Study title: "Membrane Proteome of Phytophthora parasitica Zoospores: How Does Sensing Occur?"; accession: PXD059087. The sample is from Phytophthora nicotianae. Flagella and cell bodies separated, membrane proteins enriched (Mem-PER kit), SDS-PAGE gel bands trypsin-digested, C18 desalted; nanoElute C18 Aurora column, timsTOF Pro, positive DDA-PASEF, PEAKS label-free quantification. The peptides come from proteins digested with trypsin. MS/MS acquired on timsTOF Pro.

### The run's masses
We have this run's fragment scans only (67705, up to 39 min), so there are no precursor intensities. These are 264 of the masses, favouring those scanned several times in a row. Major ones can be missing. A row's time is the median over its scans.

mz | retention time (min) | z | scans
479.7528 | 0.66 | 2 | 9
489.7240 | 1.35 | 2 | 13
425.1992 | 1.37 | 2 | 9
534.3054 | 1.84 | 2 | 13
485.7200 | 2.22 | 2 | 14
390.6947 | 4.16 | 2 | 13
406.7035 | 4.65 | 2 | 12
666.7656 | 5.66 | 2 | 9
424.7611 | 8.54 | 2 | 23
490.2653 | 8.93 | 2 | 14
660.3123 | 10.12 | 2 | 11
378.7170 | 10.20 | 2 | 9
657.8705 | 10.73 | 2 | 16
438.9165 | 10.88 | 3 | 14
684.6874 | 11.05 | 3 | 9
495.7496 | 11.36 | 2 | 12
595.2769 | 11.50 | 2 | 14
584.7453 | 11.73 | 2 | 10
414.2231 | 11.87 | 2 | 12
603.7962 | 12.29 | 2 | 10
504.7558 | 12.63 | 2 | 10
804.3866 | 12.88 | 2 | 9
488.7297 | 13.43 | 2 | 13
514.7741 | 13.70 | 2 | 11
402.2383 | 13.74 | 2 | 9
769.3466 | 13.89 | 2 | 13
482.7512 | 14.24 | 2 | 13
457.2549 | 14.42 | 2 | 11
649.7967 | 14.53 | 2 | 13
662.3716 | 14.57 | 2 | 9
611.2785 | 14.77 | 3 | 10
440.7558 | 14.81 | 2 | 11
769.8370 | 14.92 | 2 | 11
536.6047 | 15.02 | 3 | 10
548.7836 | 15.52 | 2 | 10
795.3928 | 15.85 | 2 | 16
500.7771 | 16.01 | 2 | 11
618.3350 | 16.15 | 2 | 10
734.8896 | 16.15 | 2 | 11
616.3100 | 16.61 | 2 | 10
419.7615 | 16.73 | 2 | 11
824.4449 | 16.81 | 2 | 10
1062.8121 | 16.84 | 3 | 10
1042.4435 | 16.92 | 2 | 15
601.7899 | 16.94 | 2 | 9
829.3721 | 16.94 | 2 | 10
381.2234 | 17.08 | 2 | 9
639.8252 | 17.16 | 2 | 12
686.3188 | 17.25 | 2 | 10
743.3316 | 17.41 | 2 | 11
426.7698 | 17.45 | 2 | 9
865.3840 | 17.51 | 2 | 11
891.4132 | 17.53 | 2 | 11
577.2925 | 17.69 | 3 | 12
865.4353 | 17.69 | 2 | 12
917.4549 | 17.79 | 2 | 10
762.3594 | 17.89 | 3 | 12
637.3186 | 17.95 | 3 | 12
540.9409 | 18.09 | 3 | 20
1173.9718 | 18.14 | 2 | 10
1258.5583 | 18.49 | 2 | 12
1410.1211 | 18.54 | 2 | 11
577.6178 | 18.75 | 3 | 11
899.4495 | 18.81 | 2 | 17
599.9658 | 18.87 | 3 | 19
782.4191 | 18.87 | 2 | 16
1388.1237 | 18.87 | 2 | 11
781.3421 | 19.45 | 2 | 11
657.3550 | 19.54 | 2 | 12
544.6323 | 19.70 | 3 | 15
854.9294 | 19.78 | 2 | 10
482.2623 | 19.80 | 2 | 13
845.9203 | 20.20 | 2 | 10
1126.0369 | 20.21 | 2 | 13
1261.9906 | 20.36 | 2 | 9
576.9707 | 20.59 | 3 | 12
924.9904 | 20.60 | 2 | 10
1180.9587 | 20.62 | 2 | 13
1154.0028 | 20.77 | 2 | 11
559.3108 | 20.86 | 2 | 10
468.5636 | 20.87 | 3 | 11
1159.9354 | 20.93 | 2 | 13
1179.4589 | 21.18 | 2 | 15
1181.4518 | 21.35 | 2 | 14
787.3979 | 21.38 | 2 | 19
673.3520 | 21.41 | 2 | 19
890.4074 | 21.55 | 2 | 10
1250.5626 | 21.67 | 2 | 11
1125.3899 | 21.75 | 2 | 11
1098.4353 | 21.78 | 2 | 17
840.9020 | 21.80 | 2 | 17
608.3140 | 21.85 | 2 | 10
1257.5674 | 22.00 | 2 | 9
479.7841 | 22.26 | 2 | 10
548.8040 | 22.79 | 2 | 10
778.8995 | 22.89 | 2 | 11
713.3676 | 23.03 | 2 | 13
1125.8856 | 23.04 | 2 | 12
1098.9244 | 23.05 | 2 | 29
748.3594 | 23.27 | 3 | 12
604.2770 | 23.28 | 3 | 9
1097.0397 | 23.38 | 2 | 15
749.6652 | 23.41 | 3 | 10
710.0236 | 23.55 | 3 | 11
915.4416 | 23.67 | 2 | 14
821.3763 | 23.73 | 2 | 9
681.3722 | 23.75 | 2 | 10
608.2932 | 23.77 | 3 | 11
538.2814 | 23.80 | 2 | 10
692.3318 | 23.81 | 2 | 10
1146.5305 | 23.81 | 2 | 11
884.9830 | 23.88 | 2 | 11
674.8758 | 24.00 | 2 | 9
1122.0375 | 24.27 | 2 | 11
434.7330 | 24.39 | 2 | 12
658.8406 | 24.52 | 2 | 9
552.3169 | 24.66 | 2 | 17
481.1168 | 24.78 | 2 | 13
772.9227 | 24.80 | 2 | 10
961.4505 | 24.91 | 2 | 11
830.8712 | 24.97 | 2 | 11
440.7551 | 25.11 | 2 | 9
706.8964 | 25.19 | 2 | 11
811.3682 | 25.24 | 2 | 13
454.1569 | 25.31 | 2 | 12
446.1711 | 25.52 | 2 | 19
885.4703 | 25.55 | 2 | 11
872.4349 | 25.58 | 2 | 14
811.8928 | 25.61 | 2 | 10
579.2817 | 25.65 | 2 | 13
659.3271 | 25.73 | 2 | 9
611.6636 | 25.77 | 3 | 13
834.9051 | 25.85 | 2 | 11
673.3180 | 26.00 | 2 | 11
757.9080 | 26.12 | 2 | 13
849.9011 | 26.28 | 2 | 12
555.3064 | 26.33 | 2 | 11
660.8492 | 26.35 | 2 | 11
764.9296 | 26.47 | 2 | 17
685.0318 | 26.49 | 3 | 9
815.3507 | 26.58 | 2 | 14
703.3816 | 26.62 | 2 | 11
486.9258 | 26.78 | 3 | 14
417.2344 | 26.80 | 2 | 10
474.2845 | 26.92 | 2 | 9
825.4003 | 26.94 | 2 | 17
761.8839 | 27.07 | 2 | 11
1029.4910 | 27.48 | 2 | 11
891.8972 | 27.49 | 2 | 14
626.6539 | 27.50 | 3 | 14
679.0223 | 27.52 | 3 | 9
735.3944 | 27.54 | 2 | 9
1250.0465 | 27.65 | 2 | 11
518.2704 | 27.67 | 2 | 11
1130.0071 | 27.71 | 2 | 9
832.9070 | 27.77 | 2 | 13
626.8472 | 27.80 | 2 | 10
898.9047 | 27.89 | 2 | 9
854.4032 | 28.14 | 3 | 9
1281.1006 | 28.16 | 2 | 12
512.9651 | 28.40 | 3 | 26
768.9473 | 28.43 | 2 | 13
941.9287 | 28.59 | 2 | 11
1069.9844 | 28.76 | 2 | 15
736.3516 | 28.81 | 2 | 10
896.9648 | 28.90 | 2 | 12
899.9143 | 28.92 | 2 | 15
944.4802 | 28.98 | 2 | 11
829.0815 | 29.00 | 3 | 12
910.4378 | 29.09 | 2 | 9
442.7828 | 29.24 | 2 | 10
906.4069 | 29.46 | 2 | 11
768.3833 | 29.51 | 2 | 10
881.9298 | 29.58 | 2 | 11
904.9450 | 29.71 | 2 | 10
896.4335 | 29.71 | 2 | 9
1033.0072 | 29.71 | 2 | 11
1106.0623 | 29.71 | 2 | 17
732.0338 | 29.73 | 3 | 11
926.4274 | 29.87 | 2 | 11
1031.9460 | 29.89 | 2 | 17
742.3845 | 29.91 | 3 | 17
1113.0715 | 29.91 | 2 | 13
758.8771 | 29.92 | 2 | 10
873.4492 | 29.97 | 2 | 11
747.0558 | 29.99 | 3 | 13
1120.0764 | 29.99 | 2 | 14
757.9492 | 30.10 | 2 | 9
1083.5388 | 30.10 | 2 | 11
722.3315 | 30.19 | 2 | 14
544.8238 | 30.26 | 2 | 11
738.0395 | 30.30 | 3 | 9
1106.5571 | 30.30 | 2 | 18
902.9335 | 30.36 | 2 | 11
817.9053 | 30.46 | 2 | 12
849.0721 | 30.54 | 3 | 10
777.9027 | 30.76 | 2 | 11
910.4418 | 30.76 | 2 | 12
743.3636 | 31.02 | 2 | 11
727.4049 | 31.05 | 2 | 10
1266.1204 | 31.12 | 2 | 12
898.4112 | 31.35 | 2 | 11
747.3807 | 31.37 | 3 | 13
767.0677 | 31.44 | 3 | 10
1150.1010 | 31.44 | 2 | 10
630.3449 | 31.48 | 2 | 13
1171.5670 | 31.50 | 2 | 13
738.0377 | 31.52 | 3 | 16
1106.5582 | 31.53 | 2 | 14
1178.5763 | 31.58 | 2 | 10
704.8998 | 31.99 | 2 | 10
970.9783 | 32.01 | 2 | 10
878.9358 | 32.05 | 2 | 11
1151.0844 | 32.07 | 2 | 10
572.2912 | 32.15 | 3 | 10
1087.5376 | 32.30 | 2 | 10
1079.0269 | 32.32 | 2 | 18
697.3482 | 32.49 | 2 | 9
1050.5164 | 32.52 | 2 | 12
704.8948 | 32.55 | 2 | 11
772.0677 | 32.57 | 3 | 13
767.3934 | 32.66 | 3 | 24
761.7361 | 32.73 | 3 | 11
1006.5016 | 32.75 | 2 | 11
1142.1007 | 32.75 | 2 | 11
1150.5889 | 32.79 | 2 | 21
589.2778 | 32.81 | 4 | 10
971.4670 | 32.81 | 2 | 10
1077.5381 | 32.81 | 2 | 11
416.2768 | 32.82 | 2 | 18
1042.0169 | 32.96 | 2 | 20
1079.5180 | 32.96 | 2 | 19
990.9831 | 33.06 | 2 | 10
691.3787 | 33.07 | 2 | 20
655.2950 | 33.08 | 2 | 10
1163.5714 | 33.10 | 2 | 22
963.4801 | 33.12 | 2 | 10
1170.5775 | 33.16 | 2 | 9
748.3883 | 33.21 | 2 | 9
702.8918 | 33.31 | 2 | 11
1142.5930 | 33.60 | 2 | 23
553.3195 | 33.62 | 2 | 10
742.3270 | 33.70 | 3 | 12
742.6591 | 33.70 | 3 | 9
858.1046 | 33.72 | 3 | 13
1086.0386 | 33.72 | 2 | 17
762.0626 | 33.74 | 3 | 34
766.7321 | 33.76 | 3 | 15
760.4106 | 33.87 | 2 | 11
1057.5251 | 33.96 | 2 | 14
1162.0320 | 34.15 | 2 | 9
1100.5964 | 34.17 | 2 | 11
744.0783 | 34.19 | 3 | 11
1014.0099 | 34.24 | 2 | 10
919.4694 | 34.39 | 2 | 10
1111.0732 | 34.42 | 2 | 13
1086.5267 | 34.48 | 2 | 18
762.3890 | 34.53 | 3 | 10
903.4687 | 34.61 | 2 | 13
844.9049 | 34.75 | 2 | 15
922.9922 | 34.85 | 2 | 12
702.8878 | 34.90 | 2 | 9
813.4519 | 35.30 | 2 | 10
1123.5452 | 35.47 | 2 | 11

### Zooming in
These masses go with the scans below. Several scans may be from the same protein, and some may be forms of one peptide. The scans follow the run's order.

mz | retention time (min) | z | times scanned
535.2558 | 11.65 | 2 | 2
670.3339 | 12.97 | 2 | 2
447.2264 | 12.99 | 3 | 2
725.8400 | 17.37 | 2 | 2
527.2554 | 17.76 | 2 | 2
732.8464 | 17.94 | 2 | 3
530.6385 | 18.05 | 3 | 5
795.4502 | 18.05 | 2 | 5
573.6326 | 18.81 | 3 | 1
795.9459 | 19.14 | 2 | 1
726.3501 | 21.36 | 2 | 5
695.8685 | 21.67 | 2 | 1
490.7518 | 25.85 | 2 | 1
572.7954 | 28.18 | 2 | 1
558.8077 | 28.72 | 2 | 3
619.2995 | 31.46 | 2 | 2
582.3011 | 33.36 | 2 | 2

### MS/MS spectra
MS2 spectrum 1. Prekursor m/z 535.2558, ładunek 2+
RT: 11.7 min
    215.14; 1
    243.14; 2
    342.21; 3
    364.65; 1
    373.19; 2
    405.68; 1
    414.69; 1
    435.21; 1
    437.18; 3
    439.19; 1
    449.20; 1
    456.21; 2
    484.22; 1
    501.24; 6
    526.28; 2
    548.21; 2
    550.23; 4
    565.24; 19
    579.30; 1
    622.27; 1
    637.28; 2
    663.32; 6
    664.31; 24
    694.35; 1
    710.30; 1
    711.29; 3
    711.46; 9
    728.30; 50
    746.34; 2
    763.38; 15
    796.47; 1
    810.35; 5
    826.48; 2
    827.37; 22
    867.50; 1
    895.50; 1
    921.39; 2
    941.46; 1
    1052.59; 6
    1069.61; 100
Proposed sequence: ELVYQM(ox)DR
Estimated confidence: secure
Also possible: none
Source protein: EF-hand domain-containing protein (L917_07749, W2LA35)
Peaks accounted for:
a2	215.14
b2	243.14
b3	342.21
y5++	364.65
y3-CH4SO	373.19
y6-NH3++	405.68
y3	437.18
y4-CH4SO	501.24
y4-NH3	548.21
y4	565.24
y5-CH4SO	664.31
y5-H2O	710.30
y5-NH3	711.29
y5	728.30
y6-CH4SO	763.38
y6-NH3	810.35
y6	827.37

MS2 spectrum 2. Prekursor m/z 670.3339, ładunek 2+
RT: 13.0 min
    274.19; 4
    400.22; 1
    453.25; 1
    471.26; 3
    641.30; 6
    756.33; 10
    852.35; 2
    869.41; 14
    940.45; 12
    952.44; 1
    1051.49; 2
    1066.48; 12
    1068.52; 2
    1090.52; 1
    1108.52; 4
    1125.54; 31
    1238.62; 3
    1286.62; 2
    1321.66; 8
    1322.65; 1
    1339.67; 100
Proposed sequence: TLGQALDHDDVR
Estimated confidence: secure
Also possible: none
Source protein: EF-hand domain-containing protein (L917_07749, W2LA35)
Peaks accounted for:
y2	274.19
b4	400.22
b5-H2O	453.25
b5	471.26
y5	641.30
y6	756.33
y7	869.41
y8	940.45
y9-NH3	1051.49
b10	1066.48
y9	1068.52
y10-NH3	1108.52
y10	1125.54
y11	1238.62
prec	1339.67

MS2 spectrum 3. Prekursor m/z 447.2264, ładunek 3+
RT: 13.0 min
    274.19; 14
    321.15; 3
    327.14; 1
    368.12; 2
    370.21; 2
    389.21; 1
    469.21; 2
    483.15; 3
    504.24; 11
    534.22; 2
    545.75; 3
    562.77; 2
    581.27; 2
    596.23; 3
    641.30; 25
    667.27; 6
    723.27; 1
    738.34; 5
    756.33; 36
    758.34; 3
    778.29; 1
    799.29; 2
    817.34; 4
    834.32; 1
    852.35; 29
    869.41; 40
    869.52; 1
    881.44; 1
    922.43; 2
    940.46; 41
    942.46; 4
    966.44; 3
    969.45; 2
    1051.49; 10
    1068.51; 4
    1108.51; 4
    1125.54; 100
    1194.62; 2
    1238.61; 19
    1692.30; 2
The same neutral mass as scan 2, at another charge and at about the same time. The peaks in common include scan 2's y2, y5, y6, y7, y8, y9, y10 and y11.
Proposed sequence: TLGQALDHDDVR
Estimated confidence: secure
Also possible: none
Source protein: EF-hand domain-containing protein (L917_07749, W2LA35)
Peaks accounted for:
y2	274.19
y5++	321.15
y3	389.21
y4	504.24
y5	641.30
y6	756.33
y7	869.41
y8-H2O	922.43
y8	940.46
y9-NH3	1051.49
y9	1068.51
y10-NH3	1108.51
y10	1125.54
y11	1238.61

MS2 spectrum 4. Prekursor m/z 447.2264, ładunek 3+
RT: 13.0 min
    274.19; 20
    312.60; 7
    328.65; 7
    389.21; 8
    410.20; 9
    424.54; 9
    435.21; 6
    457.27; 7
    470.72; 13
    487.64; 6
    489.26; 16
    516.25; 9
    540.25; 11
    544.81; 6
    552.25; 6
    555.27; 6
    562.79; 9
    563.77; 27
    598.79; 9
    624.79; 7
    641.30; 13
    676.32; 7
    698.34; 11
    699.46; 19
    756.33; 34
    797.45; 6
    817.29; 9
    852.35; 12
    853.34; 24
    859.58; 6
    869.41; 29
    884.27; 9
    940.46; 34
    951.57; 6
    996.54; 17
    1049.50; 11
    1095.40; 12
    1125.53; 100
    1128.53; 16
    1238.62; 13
Same precursor as scan 3 and at about the same time. The peaks in common include scan 3's y2, y3, y5, y6, y7, y8, y10 and y11.
Proposed sequence: TLGQALDHDDVR
Estimated confidence: secure
Also possible: none
Source protein: EF-hand domain-containing protein (L917_07749, W2LA35)
Peaks accounted for:
y2	274.19
y3	389.21
b8-NH3++	410.20
y7++	435.21
y8++	470.72
y5	641.30
y6	756.33
y7	869.41
y8	940.46
y10	1125.53
y11	1238.62

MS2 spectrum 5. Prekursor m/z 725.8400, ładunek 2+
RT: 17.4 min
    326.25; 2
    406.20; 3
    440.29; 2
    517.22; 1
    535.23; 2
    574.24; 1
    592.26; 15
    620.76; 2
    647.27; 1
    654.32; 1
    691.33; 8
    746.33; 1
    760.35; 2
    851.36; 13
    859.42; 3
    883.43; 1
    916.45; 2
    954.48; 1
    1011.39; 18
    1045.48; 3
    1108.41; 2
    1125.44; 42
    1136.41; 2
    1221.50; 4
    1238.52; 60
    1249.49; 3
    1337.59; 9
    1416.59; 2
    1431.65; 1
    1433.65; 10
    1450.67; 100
Proposed sequence: LVINC(cam)C(cam)VGESGDK
Estimated confidence: secure
Also possible: none
Source protein: 50S ribosomal protein L5, chloroplastic (AM587_10010144, W2IBN0)
Peaks accounted for:
b3	326.25
y4	406.20
b4	440.29
y6	592.26
y7	691.33
b6	760.35
y8	851.36
b7	859.42
b8	916.45
y9	1011.39
b9	1045.48
y10-NH3	1108.41
y10	1125.44
y11-NH3	1221.50
y11	1238.52
y12	1337.59
prec	1450.67

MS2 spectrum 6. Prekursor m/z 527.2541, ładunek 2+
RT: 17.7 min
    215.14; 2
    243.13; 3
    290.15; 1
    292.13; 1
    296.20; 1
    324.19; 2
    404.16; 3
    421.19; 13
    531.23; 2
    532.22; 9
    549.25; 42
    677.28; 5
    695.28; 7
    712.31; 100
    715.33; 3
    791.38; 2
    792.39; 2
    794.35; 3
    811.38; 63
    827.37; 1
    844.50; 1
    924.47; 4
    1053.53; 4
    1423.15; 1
Relative to scan 1, the neutral mass is about 16.00 Da lighter. Shared peaks include scan 1's b2. Shifted by that mass: that scan's y3 to 421.19, y4 to 549.25, y5 to 712.31, y6 to 811.38.
Proposed sequence: ELVYQMDR
Estimated confidence: secure
Also possible: none
Source protein: EF-hand domain-containing protein (L917_07749, W2LA35)
Peaks accounted for:
a2	215.14
b2	243.13
y2	290.15
y3-NH3	404.16
y3	421.19
y4-H2O	531.23
y4-NH3	532.22
y4	549.25
y5-NH3	695.28
y5	712.31
y6-NH3	794.35
y6	811.38
y7	924.47

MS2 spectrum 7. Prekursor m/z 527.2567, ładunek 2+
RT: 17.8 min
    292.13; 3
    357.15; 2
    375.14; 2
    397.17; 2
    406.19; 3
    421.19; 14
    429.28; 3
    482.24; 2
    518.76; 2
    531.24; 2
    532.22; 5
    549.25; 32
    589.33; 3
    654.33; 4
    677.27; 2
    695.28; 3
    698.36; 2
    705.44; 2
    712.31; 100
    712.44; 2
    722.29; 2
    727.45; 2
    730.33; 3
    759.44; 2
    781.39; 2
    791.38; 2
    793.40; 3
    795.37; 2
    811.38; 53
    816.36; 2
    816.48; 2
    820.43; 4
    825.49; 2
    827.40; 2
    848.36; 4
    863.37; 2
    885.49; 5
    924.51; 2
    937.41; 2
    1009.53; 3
The same precursor as scan 6 and at about the same time. Recurring here: that scan's y3, y4, y5 and y6.
Proposed sequence: ELVYQMDR
Estimated confidence: secure
Also possible: none
Source protein: EF-hand domain-containing protein (L917_07749, W2LA35)
Peaks accounted for:
y6++	406.19
y3	421.19
y4-H2O	531.24
y4-NH3	532.22
y4	549.25
y5-NH3	695.28
y5	712.31
y6	811.38

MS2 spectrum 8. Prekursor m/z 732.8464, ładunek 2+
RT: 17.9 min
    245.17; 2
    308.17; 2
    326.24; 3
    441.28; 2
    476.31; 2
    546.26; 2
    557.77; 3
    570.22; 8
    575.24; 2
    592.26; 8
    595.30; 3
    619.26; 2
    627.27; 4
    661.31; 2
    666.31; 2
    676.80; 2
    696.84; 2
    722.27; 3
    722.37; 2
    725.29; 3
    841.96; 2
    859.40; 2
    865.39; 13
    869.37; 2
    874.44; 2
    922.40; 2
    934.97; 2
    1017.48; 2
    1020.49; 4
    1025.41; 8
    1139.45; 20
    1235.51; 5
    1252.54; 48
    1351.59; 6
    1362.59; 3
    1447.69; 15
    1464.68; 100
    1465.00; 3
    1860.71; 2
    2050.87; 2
Relative to scan 5, this peptide measures about 14.01 Da heavier. Recurring here: scan 5's b3 and y6. Moved by the same mass: that scan's y8 to 865.39, y9 to 1025.41, y10 to 1139.45, y11 to 1252.54, y12 to 1351.59.
Proposed sequence: LVINC(cam)C(pam)VGESGDK
Estimated confidence: favoured
Also possible: none
Source protein: 50S ribosomal protein L5, chloroplastic (AM587_10010144, W2IBN0), if the peptide is right
Peaks accounted for:
b3	326.24
y10++	570.22
y6-NH3	575.24
y6	592.26
y8	865.39
y9	1025.41
y10	1139.45
y11-NH3	1235.51
y11	1252.54
y12	1351.59
prec	1464.68

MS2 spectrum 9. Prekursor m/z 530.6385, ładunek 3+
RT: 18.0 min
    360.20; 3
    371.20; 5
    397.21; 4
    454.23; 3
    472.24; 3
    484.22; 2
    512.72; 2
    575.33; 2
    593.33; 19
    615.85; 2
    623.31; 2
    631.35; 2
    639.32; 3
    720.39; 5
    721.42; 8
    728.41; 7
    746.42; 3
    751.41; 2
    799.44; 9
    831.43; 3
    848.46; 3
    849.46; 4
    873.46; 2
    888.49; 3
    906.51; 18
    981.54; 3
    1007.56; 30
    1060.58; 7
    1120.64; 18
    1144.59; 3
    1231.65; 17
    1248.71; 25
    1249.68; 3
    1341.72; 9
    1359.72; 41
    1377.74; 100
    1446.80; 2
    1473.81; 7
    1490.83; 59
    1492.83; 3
Proposed sequence: VLEQLTGQKPVYSK
Estimated confidence: secure
Also possible: none
Source protein: 50S ribosomal protein L5, chloroplastic (AM587_10010144, W2IBN0)
Peaks accounted for:
int. LEQ	371.20
y3	397.21
int. EQLT	472.24
y5	593.33
y11-H2O++	615.85
y6	721.42
y8-H2O	888.49
y8	906.51
y9	1007.56
y10	1120.64
y12	1377.74
y13-NH3	1473.81
y13	1490.83

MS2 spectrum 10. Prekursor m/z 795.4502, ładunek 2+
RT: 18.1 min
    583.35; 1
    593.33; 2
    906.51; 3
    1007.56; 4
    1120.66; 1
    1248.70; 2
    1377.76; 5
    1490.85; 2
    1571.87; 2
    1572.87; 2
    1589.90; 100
The same neutral mass as scan 9, in a different charge state and at about the same time. Shared peaks include that scan's y5, y8, y9, y10, y12 and y13.
Proposed sequence: VLEQLTGQKPVYSK
Estimated confidence: secure
Also possible: none
Source protein: 50S ribosomal protein L5, chloroplastic (AM587_10010144, W2IBN0)
Peaks accounted for:
b5	583.35
y5	593.33
y8	906.51
y9	1007.56
y10	1120.66
y11	1248.70
y12	1377.76
y13	1490.85
prec	1589.90

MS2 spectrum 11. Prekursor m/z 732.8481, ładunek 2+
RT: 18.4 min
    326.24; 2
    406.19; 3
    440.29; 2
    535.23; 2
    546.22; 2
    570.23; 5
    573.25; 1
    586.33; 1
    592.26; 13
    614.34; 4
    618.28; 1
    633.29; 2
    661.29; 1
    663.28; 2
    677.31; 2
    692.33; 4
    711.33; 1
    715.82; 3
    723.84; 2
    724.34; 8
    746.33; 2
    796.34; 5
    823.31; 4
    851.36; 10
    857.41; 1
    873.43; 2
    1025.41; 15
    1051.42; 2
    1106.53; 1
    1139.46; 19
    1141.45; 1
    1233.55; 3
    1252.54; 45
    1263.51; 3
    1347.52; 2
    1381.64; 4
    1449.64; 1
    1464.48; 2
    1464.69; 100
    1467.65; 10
Relative to scan 5, this peptide measures about 14.02 Da heavier. The peaks in common include that scan's b3, b4, y4, y6 and y8. Moved by the same mass: that scan's b7 to 873.43, y9 to 1025.41, y10 to 1139.46, y11 to 1252.54.
Proposed sequence: LVINC(pam)C(cam)VGESGDK
Estimated confidence: probable
Also possible: none
Source protein: 50S ribosomal protein L5, chloroplastic (AM587_10010144, W2IBN0)
Peaks accounted for:
b3	326.24
y4	406.19
b4	440.29
y5	535.23
y10++	570.23
y6	592.26
b5	614.34
prec-H2O++	723.84
prec-NH3++	724.34
y8	851.36
b7	873.43
y9	1025.41
y10	1139.46
y11	1252.54
prec	1464.69

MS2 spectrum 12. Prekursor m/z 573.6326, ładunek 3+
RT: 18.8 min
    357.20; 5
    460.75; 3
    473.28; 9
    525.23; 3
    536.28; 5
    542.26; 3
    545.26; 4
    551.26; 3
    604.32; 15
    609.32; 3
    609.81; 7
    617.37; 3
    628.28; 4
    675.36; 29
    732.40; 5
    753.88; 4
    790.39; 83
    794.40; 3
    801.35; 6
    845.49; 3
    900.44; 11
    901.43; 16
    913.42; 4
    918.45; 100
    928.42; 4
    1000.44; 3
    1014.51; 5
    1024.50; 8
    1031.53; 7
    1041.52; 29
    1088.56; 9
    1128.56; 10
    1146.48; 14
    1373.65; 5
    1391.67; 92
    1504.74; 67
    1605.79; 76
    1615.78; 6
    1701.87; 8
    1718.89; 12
Proposed sequence: no confident match
Several fragments fit a peptide of similar m/z: NLQDAMQVAR (2+, m/z 573.29): y4 473.28, b5 542.26, y5 604.32, y6 675.36, y7 790.39, b7 801.35, y8 918.45, y9 1031.53

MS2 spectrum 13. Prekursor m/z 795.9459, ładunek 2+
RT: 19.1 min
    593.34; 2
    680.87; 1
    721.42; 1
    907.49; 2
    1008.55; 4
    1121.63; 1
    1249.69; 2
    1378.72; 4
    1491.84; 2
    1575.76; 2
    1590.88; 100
Compared with scan 9, this peptide measures about 0.98 Da heavier. Recurring here: that scan's y5 and y6. Shifted by that mass: that scan's y8 to 907.49, y9 to 1008.55, y10 to 1121.63, y12 to 1378.72, y13 to 1491.84.
Proposed sequence: VLEQLTGQ(deam)KPVYSK
Estimated confidence: probable
Also possible: none
Source protein: 50S ribosomal protein L5, chloroplastic (AM587_10010144, W2IBN0)
Peaks accounted for:
y5	593.34
y12-H2O++	680.87
y6	721.42
y8	907.49
y9	1008.55
y10	1121.63
y11	1249.69
y12	1378.72
y13	1491.84
prec	1590.88

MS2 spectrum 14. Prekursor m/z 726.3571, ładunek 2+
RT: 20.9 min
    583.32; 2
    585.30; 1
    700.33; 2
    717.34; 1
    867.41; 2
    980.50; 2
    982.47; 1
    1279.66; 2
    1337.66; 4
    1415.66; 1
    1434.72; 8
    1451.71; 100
Proposed sequence: NGDGKIDLEEFSK
Estimated confidence: probable
Also possible: none
Source protein: EF-hand domain-containing protein (L917_07749, W2LA35)
Peaks accounted for:
y10++	583.32
b6	585.30
b7	700.33
prec-H2O++	717.34
y7	867.41
y8	980.50
y12	1337.66
prec	1451.71

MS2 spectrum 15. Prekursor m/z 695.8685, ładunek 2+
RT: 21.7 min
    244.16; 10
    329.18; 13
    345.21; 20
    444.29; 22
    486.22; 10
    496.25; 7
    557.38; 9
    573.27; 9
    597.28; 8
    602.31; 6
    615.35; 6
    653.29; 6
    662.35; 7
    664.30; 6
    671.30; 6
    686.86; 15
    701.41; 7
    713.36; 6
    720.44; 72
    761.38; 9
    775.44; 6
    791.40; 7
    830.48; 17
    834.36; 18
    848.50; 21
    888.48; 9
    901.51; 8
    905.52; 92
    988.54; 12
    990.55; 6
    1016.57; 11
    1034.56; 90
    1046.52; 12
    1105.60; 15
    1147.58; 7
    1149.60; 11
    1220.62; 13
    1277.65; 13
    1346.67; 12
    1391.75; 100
Proposed sequence: LGDAEGQYIVTPK
Estimated confidence: secure
Also possible: none
Source protein: GOLD domain-containing protein (L914_20451, W2M6X2)
Peaks accounted for:
y2	244.16
y3	345.21
y4	444.29
b5	486.22
y5	557.38
y11-NH3++	602.31
b7-H2O	653.29
b7	671.30
prec-H2O++	686.86
y6	720.44
y7-H2O	830.48
b8	834.36
y7	848.50
y8-NH3	888.48
y8	905.52
y9	1034.56
b10	1046.52
y10	1105.60
b11	1147.58
y11	1220.62
y12	1277.65

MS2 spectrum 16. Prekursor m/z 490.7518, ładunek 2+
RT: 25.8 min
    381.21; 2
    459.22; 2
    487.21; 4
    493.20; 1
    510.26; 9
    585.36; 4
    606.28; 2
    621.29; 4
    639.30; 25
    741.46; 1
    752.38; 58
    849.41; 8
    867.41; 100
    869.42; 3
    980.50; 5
Proposed sequence: IDLEEFSK
Estimated confidence: secure
Also possible: none
Source protein: EF-hand domain-containing protein (L917_07749, W2LA35)
Peaks accounted for:
y3	381.21
y4	510.26
y5-H2O	621.29
y5	639.30
y6	752.38
y7-H2O	849.41
y7	867.41
prec	980.50

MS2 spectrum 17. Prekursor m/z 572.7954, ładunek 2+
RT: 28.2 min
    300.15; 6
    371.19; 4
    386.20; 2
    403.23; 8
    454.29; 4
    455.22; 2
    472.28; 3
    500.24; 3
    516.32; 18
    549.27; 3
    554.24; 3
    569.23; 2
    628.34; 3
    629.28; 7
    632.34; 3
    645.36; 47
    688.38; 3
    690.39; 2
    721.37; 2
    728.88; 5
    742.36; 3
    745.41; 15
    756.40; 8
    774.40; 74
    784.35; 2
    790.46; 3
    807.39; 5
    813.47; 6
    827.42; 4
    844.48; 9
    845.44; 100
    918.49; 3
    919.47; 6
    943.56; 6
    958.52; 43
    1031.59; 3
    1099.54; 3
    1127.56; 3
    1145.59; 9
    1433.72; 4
Proposed sequence: GELAQ(deam)EILDR
Estimated confidence: secure
Also possible: none
Source protein: 50S ribosomal protein L5, chloroplastic (AM587_10010144, W2IBN0)
Peaks accounted for:
b3	300.15
b4	371.19
y3-NH3	386.20
y3	403.23
b5	500.24
y4	516.32
y5-NH3	628.34
b6	629.28
y5	645.36
b7	742.36
y6-H2O	756.40
y6	774.40
y7-H2O	827.42
y7	845.44
y8	958.52

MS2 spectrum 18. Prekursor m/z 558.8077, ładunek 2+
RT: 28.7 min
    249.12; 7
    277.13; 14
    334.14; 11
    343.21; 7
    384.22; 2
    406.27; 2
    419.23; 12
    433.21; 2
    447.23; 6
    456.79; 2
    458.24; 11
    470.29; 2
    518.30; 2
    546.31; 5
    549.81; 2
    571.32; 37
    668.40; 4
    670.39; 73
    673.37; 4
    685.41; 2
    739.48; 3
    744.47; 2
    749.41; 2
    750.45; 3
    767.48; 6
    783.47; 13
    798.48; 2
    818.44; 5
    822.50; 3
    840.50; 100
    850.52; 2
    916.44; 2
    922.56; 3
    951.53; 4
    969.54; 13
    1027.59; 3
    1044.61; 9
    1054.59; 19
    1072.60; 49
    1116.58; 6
Proposed sequence: FEGIVLDAPR
Estimated confidence: secure
Also possible: none
Source protein: 50S ribosomal protein L5, chloroplastic (AM587_10010144, W2IBN0)
Peaks accounted for:
a2	249.12
b3	334.14
y3	343.21
a4	419.23
b4	447.23
y4	458.24
prec-H2O++	549.81
y5	571.32
y6	670.39
y7	783.47
y8	840.50
y9-H2O	951.53
y9	969.54

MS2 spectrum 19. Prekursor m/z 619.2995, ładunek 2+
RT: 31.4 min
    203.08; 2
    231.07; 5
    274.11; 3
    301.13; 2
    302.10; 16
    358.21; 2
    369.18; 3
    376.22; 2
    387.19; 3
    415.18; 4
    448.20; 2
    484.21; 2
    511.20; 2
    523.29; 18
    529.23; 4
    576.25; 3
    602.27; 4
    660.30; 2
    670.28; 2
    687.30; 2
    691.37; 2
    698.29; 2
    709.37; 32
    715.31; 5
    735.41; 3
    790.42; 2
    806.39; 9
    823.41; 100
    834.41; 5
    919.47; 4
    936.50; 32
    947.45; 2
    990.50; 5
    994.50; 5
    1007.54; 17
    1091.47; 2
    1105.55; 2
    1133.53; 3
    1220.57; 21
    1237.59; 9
Proposed sequence: DDAINWFQTK
Estimated confidence: secure
Also possible: none
Source protein: 50S ribosomal protein L5, chloroplastic (AM587_10010144, W2IBN0)
Peaks accounted for:
int. NW	301.13
b3	302.10
y3-H2O	358.21
y3	376.22
a4	387.19
b4	415.18
int. NWF	448.20
y4	523.29
b5	529.23
y5-H2O	691.37
b6-NH3	698.29
y5	709.37
b6	715.31
y6-NH3	806.39
y6	823.41
y7-NH3	919.47
y7	936.50
y8-NH3	990.50
y8	1007.54
b9	1091.47
y9-NH3	1105.55
prec	1237.59

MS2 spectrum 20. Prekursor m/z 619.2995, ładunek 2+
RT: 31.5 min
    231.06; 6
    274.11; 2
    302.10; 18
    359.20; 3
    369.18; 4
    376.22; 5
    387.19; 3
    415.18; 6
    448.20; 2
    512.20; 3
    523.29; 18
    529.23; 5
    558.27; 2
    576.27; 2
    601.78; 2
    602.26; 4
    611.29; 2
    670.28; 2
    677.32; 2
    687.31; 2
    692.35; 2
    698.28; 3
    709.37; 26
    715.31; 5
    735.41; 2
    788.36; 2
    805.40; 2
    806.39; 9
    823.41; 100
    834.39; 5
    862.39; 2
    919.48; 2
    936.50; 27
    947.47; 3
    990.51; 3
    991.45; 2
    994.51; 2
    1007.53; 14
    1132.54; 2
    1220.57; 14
The same precursor as scan 19 and at about the same time. Recurring here: that scan's b5, b6, y3, y4, y5, y6, y7 and y8.
Proposed sequence: DDAINWFQTK
Estimated confidence: secure
Also possible: none
Source protein: 50S ribosomal protein L5, chloroplastic (AM587_10010144, W2IBN0)
Peaks accounted for:
b2	231.06
a3	274.11
b3	302.10
y3	376.22
a4	387.19
b4	415.18
int. NWF	448.20
b5-NH3	512.20
y4	523.29
b5	529.23
a6	687.31
y5-NH3	692.35
b6-NH3	698.28
y5	709.37
b6	715.31
y6-H2O	805.40
y6-NH3	806.39
y6	823.41
y7-NH3	919.48
y7	936.50
y8-NH3	990.51
y8	1007.53

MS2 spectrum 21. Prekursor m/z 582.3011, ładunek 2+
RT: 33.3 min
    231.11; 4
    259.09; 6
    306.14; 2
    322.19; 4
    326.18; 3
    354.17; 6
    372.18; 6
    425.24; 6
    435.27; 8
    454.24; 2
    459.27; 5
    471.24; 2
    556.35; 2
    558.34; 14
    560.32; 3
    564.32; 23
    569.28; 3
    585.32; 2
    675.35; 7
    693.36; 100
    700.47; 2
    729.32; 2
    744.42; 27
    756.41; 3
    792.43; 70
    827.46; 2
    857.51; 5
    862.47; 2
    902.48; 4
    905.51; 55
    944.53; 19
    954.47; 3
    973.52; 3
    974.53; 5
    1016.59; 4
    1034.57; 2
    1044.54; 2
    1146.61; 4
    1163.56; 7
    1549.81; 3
Proposed sequence: EELVEEIFR
Estimated confidence: secure
Also possible: none
Source protein: EF-hand domain-containing protein (L917_07749, W2LA35)
Peaks accounted for:
b2	259.09
y2	322.19
b3-H2O	354.17
b3	372.18
y3	435.27
b4	471.24
y4	564.32
y5-H2O	675.35
y5	693.36
b6	729.32
y6	792.43
y7	905.51
y8	1034.57

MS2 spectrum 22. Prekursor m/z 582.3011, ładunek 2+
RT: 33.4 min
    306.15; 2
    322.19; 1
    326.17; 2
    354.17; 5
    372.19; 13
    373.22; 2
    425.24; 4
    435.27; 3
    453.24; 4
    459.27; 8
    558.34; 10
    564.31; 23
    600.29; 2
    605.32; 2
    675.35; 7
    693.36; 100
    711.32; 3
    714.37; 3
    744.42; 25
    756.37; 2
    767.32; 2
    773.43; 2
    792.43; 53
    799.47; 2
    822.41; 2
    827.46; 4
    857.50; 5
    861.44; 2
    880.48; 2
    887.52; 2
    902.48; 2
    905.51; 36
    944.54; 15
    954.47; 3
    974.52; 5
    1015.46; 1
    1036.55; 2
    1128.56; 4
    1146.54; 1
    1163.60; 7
The same precursor as scan 21 and at about the same time. The peaks in common include that scan's y2, y3, y4, y5, y6 and y7.
Proposed sequence: EELVEEIFR
Estimated confidence: secure
Also possible: none
Source protein: EF-hand domain-containing protein (L917_07749, W2LA35)
Peaks accounted for:
y2	322.19
b3-H2O	354.17
y3	435.27
b4-H2O	453.24
y4	564.31
b5	600.29
y5-H2O	675.35
y5	693.36
b6-H2O	711.32
y6	792.43
y7	905.51
prec	1163.60

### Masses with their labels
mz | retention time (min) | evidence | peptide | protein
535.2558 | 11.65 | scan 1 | ELVYQM(ox)DR | EF-hand domain-containing protein (W2LA35)
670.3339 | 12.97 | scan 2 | TLGQALDHDDVR | EF-hand domain-containing protein (W2LA35)
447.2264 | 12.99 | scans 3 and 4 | TLGQALDHDDVR | EF-hand domain-containing protein (W2LA35)
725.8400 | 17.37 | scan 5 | LVINC(cam)C(cam)VGESGDK | 50S ribosomal protein L5, chloroplastic (W2IBN0)
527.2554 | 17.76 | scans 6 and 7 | ELVYQMDR | EF-hand domain-containing protein (W2LA35)
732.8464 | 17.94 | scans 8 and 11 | LVINC(pam)C(cam)VGESGDK | 50S ribosomal protein L5, chloroplastic (W2IBN0)
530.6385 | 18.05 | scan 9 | VLEQLTGQKPVYSK | 50S ribosomal protein L5, chloroplastic (W2IBN0)
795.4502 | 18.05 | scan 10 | VLEQLTGQKPVYSK | 50S ribosomal protein L5, chloroplastic (W2IBN0)
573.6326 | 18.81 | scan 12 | unlabelled | -
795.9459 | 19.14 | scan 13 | VLEQLTGQ(deam)KPVYSK | 50S ribosomal protein L5, chloroplastic (W2IBN0)
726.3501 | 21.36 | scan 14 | NGDGKIDLEEFSK | EF-hand domain-containing protein (W2LA35)
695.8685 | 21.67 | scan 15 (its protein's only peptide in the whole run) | LGDAEGQYIVTPK | GOLD domain-containing protein (W2M6X2) (rests on one peptide)
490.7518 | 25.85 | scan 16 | IDLEEFSK | EF-hand domain-containing protein (W2LA35)
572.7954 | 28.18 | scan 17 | GELAQ(deam)EILDR | 50S ribosomal protein L5, chloroplastic (W2IBN0)
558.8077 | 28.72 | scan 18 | FEGIVLDAPR | 50S ribosomal protein L5, chloroplastic (W2IBN0)
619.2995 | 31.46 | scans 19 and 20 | DDAINWFQTK | 50S ribosomal protein L5, chloroplastic (W2IBN0)
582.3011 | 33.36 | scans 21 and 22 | EELVEEIFR | EF-hand domain-containing protein (W2LA35)

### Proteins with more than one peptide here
- Scans 1, 2, 3, 4, 6, 7, 14, 16, 21 and 22: 5 peptides of EF-hand domain-containing protein (L917_07749, W2LA35). These scans cover residues 730-738 and 759-791 of its 798 residues.
- Scans 5, 9, 10, 11, 13, 17, 18, 19 and 20: 5 peptides of 50S ribosomal protein L5, chloroplastic (AM587_10010144, W2IBN0). These scans cover residues 18-30, 37-50, 74-83 and 158-177 of its 178 residues. Scan 8 may belong here too.